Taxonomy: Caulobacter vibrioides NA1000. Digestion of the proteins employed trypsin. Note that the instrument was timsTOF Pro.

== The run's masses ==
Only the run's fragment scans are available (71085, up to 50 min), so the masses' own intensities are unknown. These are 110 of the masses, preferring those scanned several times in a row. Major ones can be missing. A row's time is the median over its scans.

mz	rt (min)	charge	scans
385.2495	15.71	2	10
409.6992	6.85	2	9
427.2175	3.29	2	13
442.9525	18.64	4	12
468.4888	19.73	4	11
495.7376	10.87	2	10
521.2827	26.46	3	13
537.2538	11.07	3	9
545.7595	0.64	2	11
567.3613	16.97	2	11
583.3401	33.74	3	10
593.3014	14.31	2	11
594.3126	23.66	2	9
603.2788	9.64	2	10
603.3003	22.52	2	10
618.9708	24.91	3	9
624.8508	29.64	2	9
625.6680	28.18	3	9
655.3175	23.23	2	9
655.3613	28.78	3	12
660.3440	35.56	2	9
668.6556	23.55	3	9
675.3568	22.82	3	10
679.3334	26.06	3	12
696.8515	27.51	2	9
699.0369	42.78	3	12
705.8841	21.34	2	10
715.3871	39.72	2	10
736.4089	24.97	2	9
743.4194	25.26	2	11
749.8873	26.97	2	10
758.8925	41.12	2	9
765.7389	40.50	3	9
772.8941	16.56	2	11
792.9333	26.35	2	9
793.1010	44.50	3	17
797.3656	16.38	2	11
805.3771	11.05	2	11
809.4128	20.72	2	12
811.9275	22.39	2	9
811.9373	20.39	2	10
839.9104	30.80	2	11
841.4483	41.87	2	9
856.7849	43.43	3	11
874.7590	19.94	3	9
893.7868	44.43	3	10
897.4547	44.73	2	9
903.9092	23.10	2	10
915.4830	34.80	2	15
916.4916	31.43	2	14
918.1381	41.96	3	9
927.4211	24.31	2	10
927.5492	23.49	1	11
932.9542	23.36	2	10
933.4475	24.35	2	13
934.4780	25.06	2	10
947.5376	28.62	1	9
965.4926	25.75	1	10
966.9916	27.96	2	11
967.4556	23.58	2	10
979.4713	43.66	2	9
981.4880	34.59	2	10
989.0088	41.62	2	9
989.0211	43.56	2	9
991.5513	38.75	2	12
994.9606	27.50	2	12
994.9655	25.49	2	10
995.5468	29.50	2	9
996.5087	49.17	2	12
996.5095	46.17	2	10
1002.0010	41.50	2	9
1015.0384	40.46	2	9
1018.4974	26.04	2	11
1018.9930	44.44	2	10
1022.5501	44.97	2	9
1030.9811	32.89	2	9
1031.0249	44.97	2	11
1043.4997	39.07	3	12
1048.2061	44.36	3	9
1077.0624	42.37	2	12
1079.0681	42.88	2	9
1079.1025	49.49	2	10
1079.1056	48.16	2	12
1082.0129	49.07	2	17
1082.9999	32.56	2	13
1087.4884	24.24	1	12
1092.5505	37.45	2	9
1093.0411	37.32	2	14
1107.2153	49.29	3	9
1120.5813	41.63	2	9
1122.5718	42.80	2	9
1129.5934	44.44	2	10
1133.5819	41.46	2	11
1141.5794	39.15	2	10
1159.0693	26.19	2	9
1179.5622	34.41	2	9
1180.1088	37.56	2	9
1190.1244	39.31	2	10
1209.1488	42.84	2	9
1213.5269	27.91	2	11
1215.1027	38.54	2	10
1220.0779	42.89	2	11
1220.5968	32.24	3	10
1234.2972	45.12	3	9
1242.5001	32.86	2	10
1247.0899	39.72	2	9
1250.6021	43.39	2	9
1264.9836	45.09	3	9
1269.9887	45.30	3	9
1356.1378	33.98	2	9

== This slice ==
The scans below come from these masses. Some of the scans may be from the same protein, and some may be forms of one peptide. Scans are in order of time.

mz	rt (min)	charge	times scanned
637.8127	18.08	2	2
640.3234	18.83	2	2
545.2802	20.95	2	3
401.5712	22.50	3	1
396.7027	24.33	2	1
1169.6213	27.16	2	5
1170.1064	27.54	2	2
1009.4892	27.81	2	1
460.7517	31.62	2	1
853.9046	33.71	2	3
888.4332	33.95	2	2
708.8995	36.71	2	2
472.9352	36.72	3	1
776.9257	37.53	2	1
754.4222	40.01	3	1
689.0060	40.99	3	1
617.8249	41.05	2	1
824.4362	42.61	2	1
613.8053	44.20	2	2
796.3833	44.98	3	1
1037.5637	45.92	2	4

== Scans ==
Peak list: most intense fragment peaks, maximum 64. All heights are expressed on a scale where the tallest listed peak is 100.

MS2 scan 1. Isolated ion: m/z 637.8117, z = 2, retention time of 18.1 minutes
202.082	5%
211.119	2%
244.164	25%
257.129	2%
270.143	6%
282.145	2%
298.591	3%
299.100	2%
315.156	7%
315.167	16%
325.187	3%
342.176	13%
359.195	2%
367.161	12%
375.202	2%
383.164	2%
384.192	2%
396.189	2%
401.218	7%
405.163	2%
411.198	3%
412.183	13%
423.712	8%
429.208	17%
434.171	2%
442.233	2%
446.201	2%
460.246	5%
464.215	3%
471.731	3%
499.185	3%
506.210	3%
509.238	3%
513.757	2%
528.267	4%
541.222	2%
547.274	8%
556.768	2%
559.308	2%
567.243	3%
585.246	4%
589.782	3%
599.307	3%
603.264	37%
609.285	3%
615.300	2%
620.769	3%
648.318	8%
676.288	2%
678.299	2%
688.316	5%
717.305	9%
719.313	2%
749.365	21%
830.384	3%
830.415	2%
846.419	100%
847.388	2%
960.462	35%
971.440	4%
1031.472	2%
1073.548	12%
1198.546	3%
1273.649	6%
Peptide call: SNLNPTTSTDPK
ID confidence: 0.99
Competing matches: n/a
Marked peaks:
244.164  y2
359.195  y3
460.246  y4
547.274  y5
648.318  y6
749.365  y7
846.419  y8
423.712  y8^2+
960.462  y9
1073.548  y10
202.082  b2
315.167  b3
429.208  b4
1031.472  b10
442.233  y4-H2O
471.731  y9-H2O^2+
528.267  y10-H2O^2+
411.198  b4-H2O
412.183  b4-NH3
509.238  b5-NH3
401.218  a4
325.187  internal-LNP
342.176  internal-NLN
405.163  internal-TSTD
603.264  internal-PTTSTD

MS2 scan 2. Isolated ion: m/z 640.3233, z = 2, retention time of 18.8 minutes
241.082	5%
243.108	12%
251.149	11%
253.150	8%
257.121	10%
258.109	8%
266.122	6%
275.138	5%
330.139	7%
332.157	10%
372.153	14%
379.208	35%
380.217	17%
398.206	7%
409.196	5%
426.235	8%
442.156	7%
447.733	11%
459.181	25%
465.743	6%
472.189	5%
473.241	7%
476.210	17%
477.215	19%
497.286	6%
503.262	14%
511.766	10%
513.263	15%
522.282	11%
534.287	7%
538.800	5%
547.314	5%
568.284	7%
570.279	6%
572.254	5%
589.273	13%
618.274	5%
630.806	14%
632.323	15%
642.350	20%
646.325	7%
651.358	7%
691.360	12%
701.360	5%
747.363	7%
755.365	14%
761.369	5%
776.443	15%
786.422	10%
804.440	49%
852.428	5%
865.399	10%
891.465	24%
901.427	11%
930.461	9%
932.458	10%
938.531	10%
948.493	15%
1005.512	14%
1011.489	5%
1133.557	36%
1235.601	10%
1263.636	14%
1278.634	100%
Peptide call: LHQPGTGLSGGQQ
ID confidence: 0.99
Competing matches: n/a
Marked peaks:
275.138  y2
332.157  y3
476.210  y5
646.325  y7
747.363  y8
901.427  y10
251.149  b2
379.208  b3
691.360  b7
804.440  b8
891.465  b9
948.493  b10
1005.512  b11
503.262  b11^2+
1133.557  b12
258.109  y2-NH3
372.153  y4-NH3
459.181  y5-NH3
1011.489  y11-H2O
786.422  b8-H2O
930.461  b10-H2O
465.743  b10-H2O^2+
776.443  a8
243.108  internal-GGQ
330.139  internal-SGGQ
426.235  internal-PGTGL

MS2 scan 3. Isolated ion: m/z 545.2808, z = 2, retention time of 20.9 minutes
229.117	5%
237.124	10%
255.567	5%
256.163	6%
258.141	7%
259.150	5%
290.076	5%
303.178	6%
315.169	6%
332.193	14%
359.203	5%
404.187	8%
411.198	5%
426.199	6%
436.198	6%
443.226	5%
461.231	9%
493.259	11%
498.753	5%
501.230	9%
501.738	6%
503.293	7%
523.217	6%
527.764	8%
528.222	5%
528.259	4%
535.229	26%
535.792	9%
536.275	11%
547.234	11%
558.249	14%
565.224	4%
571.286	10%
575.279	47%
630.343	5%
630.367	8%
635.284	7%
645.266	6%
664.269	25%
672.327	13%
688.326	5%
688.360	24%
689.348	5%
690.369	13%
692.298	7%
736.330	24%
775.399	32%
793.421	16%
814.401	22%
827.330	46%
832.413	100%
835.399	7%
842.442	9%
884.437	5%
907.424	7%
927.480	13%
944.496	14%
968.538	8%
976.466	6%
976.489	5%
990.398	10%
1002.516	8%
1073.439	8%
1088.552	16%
Peptide call: SGLGSLNEGQK
ID confidence: 0.99
Competing matches: n/a
Marked peaks:
332.193  y3
461.231  y4
575.279  y5
688.360  y6
775.399  y7
832.413  y8
1002.516  y10
258.141  b3
315.169  b4
443.226  y4-H2O
558.249  y5-NH3
814.401  y8-H2O
927.480  y9-H2O
493.259  y10-NH3^2+
536.275  p-H2O^2+

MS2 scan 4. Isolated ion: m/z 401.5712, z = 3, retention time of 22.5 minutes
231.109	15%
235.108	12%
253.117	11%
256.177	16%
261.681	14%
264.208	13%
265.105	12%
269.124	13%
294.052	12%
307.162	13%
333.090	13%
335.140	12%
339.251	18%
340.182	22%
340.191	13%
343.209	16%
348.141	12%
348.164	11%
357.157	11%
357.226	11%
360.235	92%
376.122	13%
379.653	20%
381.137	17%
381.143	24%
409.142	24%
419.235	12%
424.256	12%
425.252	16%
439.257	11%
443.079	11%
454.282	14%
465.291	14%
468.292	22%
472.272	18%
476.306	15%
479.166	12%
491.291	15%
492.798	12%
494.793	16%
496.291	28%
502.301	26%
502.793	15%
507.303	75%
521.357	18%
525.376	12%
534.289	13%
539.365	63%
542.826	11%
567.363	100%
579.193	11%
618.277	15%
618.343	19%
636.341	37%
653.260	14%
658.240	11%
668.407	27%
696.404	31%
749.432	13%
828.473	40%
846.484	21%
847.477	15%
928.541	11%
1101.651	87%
Peptide call: TVRPLEFGKR
ID confidence: 0.99
Competing matches: n/a
Marked peaks:
360.235  y3
507.303  y4
636.341  y5
749.432  y6
846.484  y7
1101.651  y9
357.226  b3
454.282  b4
567.363  b5
696.404  b6
343.209  y3-NH3
618.343  y5-H2O
828.473  y7-H2O
539.365  a5
668.407  a6
256.177  internal-VR
496.291  internal-RPLE

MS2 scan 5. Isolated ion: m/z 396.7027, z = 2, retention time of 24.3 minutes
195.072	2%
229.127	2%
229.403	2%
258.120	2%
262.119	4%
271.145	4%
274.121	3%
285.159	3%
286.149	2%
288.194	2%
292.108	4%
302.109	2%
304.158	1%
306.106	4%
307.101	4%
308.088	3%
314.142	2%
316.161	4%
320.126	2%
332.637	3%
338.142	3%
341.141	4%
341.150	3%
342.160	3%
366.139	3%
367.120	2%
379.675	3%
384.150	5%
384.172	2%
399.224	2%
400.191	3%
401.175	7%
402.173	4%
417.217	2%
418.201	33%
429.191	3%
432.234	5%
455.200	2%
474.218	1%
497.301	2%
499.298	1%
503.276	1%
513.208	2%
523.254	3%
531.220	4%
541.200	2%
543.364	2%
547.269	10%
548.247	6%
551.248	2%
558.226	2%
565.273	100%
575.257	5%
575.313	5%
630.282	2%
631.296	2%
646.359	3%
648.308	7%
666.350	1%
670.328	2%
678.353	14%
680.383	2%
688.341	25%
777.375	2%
Peptide call: unidentified

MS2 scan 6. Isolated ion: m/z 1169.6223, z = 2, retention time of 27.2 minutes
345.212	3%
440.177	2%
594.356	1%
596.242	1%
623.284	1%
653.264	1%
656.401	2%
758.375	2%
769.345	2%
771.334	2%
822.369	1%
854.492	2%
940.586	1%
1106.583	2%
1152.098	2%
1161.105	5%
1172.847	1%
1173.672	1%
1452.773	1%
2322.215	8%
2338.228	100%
Peptide call: QEQASSGVVINGTEPGKPITPTK
ID confidence: 0.60
Competing matches: n/a
Marked peaks:
345.212  y3
656.401  y6
854.492  y17^2+
440.177  b4-NH3
769.345  b8-H2O
1161.105  p-NH3^2+
2338.228  p

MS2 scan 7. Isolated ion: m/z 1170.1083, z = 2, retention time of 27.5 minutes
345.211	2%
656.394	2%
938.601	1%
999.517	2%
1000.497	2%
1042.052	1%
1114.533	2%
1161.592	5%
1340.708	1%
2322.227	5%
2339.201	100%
Peptide call: QEQASSGVVIN(deam)GTEPGKPITPTK
ID confidence: 0.60
Competing matches: n/a
Marked peaks:
345.211  y3
656.394  y6
1340.708  y13
999.517  b10
1114.533  b11
1161.592  p-NH3^2+
2339.201  p

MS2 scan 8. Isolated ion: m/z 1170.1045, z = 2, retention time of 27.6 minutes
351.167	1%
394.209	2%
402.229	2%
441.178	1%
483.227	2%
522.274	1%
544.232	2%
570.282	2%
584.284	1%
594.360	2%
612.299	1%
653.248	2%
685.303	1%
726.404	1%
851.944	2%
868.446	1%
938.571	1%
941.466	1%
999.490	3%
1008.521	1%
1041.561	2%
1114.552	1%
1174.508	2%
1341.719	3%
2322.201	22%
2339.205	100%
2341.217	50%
Peptide call: QEQASSGVVIN(deam)GTEPGKPITPTK
ID confidence: 0.50
Competing matches: n/a
Marked peaks:
938.571  y9
1041.561  y21^2+
544.232  b5
1114.552  b11
2339.205  p

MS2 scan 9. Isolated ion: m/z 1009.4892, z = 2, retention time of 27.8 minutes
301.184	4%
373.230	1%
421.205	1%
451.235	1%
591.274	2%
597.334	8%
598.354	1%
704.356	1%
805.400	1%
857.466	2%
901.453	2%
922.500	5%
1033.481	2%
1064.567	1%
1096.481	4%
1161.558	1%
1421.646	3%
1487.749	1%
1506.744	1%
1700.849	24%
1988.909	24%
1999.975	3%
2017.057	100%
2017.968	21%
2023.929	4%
Peptide call: TDTPPPETDAAPEVPGAAPGK
ID confidence: 0.90
Competing matches: n/a
Marked peaks:
301.184  y3
597.334  y7
922.500  y10
1064.567  y12
1506.744  y16
1700.849  y18
901.453  y19^2+
1096.481  b11
1421.646  b14
591.274  b6-H2O
2017.968  p
421.205  internal-PPPE

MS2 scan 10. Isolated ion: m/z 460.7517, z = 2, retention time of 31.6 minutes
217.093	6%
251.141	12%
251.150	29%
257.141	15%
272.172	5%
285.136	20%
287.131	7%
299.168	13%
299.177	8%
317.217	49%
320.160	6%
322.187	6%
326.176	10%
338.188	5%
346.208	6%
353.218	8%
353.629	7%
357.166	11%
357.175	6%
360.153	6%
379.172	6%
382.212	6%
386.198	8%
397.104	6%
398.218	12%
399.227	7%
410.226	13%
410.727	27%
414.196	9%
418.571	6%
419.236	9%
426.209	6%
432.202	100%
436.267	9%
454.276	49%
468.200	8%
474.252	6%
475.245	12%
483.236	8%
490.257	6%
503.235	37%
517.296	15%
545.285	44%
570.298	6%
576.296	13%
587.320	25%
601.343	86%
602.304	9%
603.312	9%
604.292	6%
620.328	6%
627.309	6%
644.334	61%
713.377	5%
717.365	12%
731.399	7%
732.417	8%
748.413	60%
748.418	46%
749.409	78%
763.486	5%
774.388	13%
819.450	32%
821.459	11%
Peptide call: TAFFHLGK
ID confidence: 0.99
Competing matches: n/a
Marked peaks:
317.217  y3
454.276  y4
601.343  y5
748.413  y6
819.450  y7
410.226  y7^2+
320.160  b3
604.292  b5
717.365  b6
774.388  b7
436.267  y4-H2O
398.218  internal-FHL
432.202  internal-FFH
503.235  internal-AFFH
545.285  internal-FFHL

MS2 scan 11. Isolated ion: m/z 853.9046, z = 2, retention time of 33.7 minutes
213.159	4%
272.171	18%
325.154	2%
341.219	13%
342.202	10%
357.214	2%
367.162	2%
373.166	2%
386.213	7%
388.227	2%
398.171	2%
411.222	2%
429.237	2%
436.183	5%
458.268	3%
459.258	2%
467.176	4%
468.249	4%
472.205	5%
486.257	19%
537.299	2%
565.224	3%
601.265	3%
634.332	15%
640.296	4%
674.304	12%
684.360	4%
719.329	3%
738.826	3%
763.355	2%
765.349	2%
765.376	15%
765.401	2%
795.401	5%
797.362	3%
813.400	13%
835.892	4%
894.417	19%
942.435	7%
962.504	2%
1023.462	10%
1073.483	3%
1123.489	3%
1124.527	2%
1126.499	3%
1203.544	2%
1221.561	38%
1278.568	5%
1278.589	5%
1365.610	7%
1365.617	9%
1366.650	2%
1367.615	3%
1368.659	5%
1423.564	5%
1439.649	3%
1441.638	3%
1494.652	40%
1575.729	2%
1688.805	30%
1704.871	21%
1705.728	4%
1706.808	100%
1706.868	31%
Peptide call: LVESGPTEEMFTNPR
ID confidence: 0.99
Competing matches: n/a
Marked peaks:
272.171  y2
386.213  y3
634.332  y5
765.376  y6
894.417  y7
1023.462  y8
1221.561  y10
1278.568  y11
1365.610  y12
1494.652  y13
797.362  y14^2+
213.159  b2
342.202  b3
429.237  b4
486.257  b5
684.360  b7
813.400  b8
942.435  b9
1073.483  b10
1203.544  y10-H2O
674.304  y12-H2O^2+
738.826  y13-H2O^2+
1575.729  y14-H2O
411.222  b4-H2O
468.249  b5-H2O
795.401  b8-H2O
1706.808  p

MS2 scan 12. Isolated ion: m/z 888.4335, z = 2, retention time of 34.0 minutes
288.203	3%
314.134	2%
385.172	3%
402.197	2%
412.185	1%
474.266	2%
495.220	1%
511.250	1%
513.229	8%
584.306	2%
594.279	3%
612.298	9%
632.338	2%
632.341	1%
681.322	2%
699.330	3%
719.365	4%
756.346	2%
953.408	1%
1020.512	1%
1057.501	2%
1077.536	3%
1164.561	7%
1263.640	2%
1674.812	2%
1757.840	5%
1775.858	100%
Peptide call: TPDAQVSGMGLSGTADLR
ID confidence: 0.99
Competing matches: n/a
Marked peaks:
288.203  y2
474.266  y4
632.338  y6
719.365  y7
1020.512  y10
1077.536  y11
1164.561  y12
1263.640  y13
1674.812  y17
314.134  b3
385.172  b4
513.229  b5
612.298  b6
699.330  b7
756.346  b8
1057.501  b11
495.220  b5-H2O
594.279  b6-H2O
681.322  b7-H2O
584.306  a6
1775.858  p
412.185  internal-PDAQ
511.250  internal-PDAQV

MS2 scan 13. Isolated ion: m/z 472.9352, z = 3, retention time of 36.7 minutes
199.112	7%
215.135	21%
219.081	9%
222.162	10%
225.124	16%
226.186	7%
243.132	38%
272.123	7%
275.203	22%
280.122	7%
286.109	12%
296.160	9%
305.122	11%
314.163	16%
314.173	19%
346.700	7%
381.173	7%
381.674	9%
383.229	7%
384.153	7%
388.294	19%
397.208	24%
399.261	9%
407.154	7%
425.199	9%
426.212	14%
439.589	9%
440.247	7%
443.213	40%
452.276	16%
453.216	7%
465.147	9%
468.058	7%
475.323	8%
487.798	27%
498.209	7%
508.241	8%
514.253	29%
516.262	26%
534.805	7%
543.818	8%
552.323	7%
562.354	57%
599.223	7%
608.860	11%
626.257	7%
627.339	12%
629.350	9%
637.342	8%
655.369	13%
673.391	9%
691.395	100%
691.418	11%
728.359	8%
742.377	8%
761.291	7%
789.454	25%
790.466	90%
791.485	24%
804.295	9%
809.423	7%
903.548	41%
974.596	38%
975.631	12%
Peptide call: AELEAIVESSLKK
ID confidence: 0.99
Competing matches: n/a
Marked peaks:
275.203  y2
388.294  y3
475.323  y4
562.354  y5
691.395  y6
790.466  y7
903.548  y8
452.276  y8^2+
974.596  y9
487.798  y9^2+
552.323  y10^2+
608.860  y11^2+
673.391  y12^2+
314.173  b3
443.213  b4
514.253  b5
627.339  b6
296.160  b3-H2O
425.199  b4-H2O
225.124  internal-EL-H2O
243.132  internal-EL

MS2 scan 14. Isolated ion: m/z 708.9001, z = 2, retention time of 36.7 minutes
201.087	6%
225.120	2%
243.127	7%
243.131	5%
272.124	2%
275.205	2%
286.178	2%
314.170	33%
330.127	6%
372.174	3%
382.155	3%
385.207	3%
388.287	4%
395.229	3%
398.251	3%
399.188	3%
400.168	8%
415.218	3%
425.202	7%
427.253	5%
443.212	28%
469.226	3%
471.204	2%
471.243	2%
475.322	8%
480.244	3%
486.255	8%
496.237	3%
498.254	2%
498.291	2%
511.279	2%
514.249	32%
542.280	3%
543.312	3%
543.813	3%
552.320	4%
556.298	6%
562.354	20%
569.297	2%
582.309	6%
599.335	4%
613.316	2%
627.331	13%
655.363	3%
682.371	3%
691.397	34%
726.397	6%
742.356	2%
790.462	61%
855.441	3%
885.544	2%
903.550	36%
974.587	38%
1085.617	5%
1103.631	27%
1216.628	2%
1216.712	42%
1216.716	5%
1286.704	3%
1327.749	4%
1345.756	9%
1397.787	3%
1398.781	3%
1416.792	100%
Same neutral mass as scan 13, in a different charge state and at about the same time. The peaks in common include scan 13's y3, y4, y5, y6, y7, y8, y9 and y10^2+.
Peptide call: AELEAIVESSLKK
ID confidence: 0.99
Competing matches: n/a
Marked peaks:
275.205  y2
388.287  y3
475.322  y4
562.354  y5
691.397  y6
790.462  y7
903.550  y8
974.587  y9
1103.631  y10
552.320  y10^2+
1216.716  y11
1345.756  y12
201.087  b2
314.170  b3
443.212  b4
514.249  b5
627.331  b6
726.397  b7
855.441  b8
885.544  y8-H2O
1085.617  y10-H2O
543.312  y10-H2O^2+
1327.749  y12-H2O
425.202  b4-H2O
496.237  b5-H2O
286.178  a3
415.218  a4
486.255  a5
599.335  a6
1416.792  p
243.131  internal-EL
372.174  internal-ELE
427.253  internal-LEAI
543.813  y10-H2O^2+ iso1

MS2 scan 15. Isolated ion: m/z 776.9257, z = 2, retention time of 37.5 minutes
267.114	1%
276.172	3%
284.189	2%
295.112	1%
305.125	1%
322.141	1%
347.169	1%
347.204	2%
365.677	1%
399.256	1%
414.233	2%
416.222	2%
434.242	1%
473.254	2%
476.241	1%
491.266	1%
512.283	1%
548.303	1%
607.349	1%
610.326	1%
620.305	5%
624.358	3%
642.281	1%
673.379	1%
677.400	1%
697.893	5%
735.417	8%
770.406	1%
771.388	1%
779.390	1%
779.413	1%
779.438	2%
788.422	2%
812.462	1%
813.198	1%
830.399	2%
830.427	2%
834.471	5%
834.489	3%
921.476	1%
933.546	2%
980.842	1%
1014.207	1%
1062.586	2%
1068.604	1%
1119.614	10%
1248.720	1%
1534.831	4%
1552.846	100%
Peptide call: SAFKGEVVQLFATR
ID confidence: 0.99
Competing matches: n/a
Marked peaks:
347.204  y3
607.349  y5
735.417  y6
834.489  y7
933.546  y8
1062.586  y9
1119.614  y10
624.358  y11^2+
697.893  y12^2+
434.242  b4
491.266  b5
620.305  b6
416.222  b4-H2O
473.254  b5-H2O
1552.846  p
414.233  internal-KGEV

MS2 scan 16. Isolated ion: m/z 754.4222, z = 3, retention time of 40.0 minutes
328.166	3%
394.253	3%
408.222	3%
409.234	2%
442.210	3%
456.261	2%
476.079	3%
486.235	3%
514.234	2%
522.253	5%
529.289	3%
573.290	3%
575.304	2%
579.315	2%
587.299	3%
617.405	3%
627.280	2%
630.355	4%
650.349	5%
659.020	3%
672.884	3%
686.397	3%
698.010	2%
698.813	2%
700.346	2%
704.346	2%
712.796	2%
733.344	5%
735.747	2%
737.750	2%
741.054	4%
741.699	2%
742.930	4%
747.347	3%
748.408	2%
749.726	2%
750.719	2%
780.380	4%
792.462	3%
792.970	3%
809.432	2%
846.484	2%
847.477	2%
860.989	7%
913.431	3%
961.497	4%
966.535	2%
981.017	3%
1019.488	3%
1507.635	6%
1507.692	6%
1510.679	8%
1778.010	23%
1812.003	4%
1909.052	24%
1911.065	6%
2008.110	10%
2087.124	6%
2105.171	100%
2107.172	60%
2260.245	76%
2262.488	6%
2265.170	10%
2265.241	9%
Peptide call: GVPVMGHVGLRPQAVLLEGGFK
ID confidence: 0.90
Competing matches: n/a
Marked peaks:
408.222  y4
650.349  y6
742.930  y14^2+
792.462  y15^2+
860.989  y16^2+
1778.010  y17
1909.052  y18
2008.110  y19
2105.171  y20
1911.065  b19
2087.124  y20-H2O
748.408  p-H2O^3+
328.166  internal-PVM
792.970  y15^2+ iso1

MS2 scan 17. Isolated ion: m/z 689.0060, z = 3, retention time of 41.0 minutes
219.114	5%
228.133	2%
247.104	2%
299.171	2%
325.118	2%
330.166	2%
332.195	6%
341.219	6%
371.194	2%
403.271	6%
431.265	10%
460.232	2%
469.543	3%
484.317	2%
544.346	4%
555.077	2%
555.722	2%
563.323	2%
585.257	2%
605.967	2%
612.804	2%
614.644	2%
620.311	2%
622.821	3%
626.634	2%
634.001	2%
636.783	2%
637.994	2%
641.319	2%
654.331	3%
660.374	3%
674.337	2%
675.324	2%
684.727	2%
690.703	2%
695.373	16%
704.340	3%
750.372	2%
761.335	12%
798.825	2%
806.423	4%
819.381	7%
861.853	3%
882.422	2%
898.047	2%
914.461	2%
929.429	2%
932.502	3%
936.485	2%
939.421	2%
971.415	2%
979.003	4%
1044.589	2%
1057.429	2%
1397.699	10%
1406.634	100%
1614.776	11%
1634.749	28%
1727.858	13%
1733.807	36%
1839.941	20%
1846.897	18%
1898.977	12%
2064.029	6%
Peptide call: AFIVIDPPFERPDDYDR
ID confidence: 0.90
Competing matches: n/a
Marked peaks:
1406.634  y11
761.335  y12^2+
1634.749  y13
1733.807  y14
1846.897  y15
219.114  b2
332.195  b3
431.265  b4
544.346  b5
403.271  a4

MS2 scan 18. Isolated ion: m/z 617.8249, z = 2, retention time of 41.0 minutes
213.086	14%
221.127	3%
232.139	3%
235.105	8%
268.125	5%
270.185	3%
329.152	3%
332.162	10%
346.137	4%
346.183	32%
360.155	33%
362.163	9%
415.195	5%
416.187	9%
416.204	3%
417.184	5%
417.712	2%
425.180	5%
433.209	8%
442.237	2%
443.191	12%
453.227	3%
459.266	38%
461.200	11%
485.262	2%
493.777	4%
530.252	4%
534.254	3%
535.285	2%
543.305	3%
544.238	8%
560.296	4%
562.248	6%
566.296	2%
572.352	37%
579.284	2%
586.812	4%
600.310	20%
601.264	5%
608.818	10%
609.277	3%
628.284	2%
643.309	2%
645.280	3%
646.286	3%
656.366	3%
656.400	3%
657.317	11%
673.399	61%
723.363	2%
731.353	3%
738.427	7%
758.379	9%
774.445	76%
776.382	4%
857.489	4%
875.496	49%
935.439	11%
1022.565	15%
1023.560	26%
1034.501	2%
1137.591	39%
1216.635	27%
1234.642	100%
Peptide call: PDFTTTLLNGR
ID confidence: 0.99
Competing matches: n/a
Marked peaks:
232.139  y2
346.183  y3
459.266  y4
572.352  y5
673.399  y6
774.445  y7
875.496  y8
1022.565  y9
1137.591  y10
213.086  b2
360.155  b3
461.200  b4
562.248  b5
776.382  b7
329.152  y3-NH3
442.237  y4-NH3
656.366  y6-NH3
857.489  y8-H2O
560.296  y10-H2O^2+
443.191  b4-H2O
544.238  b5-H2O
645.280  b6-H2O
758.379  b7-H2O
332.162  a3
433.209  a4
534.254  a5
608.818  p-H2O^2+
1234.642  p

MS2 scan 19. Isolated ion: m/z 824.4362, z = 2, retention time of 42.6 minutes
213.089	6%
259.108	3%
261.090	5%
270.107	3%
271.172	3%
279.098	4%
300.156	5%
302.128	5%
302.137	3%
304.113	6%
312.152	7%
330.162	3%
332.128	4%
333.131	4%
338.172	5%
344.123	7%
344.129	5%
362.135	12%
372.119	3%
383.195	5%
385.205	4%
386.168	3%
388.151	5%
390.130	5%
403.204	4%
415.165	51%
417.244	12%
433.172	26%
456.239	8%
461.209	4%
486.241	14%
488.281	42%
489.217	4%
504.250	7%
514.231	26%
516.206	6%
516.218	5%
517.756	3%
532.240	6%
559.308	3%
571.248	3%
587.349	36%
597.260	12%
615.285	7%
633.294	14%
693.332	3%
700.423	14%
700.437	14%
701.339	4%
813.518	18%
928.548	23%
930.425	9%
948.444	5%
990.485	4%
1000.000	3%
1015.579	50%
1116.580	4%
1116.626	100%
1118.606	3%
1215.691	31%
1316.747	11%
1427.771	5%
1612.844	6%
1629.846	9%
Peptide call: AMETVTSDLLVAELR
ID confidence: 0.99
Competing matches: n/a
Marked peaks:
417.244  y3
488.281  y4
587.349  y5
700.437  y6
813.518  y7
928.548  y8
1015.579  y9
1116.626  y10
1215.691  y11
1316.747  y12
332.128  b3
433.172  b4
532.240  b5
633.294  b6
948.444  b9
271.172  y2-NH3
1427.771  y13-H2O
415.165  b4-H2O
514.231  b5-H2O
615.285  b6-H2O
930.425  b9-H2O
504.250  a5
261.090  internal-ME
300.156  internal-VAE
304.113  internal-TSD
461.209  internal-METV

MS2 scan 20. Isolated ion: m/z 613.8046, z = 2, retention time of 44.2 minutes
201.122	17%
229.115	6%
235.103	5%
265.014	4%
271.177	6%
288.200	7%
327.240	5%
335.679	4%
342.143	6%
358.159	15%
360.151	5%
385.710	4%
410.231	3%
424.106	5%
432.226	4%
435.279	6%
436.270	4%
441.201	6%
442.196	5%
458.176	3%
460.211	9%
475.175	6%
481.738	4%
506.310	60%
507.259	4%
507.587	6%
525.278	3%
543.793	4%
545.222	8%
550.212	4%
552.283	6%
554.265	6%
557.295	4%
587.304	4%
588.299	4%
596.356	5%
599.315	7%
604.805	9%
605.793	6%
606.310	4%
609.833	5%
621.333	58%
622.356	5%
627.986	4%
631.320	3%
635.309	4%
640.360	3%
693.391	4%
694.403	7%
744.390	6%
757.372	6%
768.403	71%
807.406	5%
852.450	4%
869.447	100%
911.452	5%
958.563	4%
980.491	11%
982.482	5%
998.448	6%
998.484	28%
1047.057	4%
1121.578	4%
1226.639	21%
Peptide call: DLETFDAFLR
ID confidence: 0.99
Competing matches: n/a
Marked peaks:
288.200  y2
435.279  y3
506.310  y4
621.333  y5
768.403  y6
869.447  y7
998.484  y8
229.115  b2
358.159  b3
271.177  y2-NH3
980.491  y8-H2O
441.201  b4-H2O
201.122  a2
604.805  p-H2O^2+

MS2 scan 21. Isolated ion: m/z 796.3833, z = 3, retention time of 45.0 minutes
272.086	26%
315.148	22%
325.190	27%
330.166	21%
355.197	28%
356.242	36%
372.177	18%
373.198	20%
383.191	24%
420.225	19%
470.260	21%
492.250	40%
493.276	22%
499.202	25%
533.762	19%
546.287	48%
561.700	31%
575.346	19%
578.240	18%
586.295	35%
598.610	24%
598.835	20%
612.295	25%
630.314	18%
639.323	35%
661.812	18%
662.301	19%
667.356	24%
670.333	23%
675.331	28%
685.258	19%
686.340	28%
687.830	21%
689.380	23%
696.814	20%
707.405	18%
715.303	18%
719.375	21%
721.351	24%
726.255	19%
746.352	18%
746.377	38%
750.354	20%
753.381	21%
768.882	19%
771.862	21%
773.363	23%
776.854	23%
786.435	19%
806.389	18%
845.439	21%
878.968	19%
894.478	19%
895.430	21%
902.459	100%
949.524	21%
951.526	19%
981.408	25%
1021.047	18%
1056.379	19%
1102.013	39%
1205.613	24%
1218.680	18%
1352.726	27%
Peptide call: ALNEATHEDLEVYGVAELEER
ID confidence: 0.90
Competing matches: n/a
Marked peaks:
546.287  y4
675.331  y5
746.377  y6
845.439  y7
902.459  y8
1102.013  y19^2+
981.408  b9
661.812  b12^2+
771.862  b14^2+
372.177  internal-ELE

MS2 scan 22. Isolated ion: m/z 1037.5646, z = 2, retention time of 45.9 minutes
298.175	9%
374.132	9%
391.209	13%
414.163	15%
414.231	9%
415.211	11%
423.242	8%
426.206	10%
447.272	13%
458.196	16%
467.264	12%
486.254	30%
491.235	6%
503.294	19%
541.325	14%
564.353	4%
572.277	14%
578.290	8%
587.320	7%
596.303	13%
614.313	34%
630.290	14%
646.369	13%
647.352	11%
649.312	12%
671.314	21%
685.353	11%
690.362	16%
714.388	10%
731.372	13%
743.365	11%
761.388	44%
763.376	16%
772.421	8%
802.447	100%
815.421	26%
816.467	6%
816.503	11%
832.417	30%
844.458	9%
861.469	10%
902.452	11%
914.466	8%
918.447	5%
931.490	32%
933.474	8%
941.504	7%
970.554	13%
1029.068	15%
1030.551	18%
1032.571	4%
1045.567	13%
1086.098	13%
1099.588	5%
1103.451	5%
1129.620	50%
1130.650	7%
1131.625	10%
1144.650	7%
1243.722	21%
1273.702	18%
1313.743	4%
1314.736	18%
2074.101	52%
Peptide call: LTAEAGAFAIVVEGVAESLAR
ID confidence: 0.90
Competing matches: n/a
Marked peaks:
802.447  y8
931.490  y9
1030.551  y10
1129.620  y11
1313.743  y13
486.254  b5
614.313  b7
761.388  b8
832.417  b9
914.466  y9-NH3
596.303  b7-H2O
743.365  b8-H2O

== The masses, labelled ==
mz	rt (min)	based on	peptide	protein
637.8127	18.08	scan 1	SNLNPTTSTDPK	TonB-dependent receptor (A0A0H3CAE7)
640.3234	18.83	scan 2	LHQPGTGLSGGQQ	pstB
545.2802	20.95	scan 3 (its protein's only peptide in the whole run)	SGLGSLNEGQK	cspA (rests on one peptide)
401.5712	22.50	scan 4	TVRPLEFGKR	TonB-dependent receptor (A0A0H3CAE7)
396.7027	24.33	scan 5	unknown	-
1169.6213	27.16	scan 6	QEQASSGVVINGTEPGKPITPTK (uncertain)	TonB-dependent receptor (A0A0H3CAE7), if the peptide is right
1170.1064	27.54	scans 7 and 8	QEQASSGVVIN(deam)GTEPGKPITPTK (uncertain)	TonB-dependent receptor (A0A0H3CAE7), if the peptide is right
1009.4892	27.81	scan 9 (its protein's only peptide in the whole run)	TDTPPPETDAAPEVPGAAPGK	DUF1674 domain-containing protein (A0A0H3C5Z3) (rests on one peptide)
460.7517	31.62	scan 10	TAFFHLGK	pstB
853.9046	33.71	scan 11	LVESGPTEEMFTNPR	pstB
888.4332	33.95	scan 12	TPDAQVSGMGLSGTADLR	TonB-dependent receptor (A0A0H3CAE7)
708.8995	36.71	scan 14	AELEAIVESSLKK	pstB
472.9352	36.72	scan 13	AELEAIVESSLKK	pstB
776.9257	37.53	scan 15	SAFKGEVVQLFATR	TonB-dependent receptor (A0A0H3CAE7)
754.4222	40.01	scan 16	GVPVMGHVGLRPQAVLLEGGFK	panB
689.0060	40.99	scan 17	AFIVIDPPFERPDDYDR	rlmJ
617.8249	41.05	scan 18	PDFTTTLLNGR	TonB-dependent receptor (A0A0H3CAE7)
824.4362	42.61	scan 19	AMETVTSDLLVAELR	rlmJ
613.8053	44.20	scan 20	DLETFDAFLR	rlmJ
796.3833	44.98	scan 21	ALNEATHEDLEVYGVAELEER	Small coiled-coil domain protein (A0A0H3CC79)
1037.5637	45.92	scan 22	LTAEAGAFAIVVEGVAESLAR	panB

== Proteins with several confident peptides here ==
- Scans 1, 4, 12, 15 and 18: 5 peptides of TonB-dependent receptor (CCNA_01830, A0A0H3CAE7). These scans cover residues 122-132, 161-188, 816-827 and 861-874 of its 953 residues. Scans 6, 7 and 8 may belong here too.
- Scans 2, 10, 11, 13 and 14: 4 peptides of Phosphate import ATP-binding protein PstB (pstB, B8GYG4). These scans cover residues 141-153, 164-176 and 239-261 of its 274 residues.
- Scans 16 and 22: 2 peptides of 3-methyl-2-oxobutanoate hydroxymethyltransferase (panB, B8GVL8). These scans cover residues 138-159 and 177-197 of its 275 residues.
- Scans 17, 19 and 20: 3 peptides of Ribosomal RNA large subunit methyltransferase J (rlmJ, A0A0H3C6L3). These scans cover residues 157-173 and 198-222 of its 273 residues.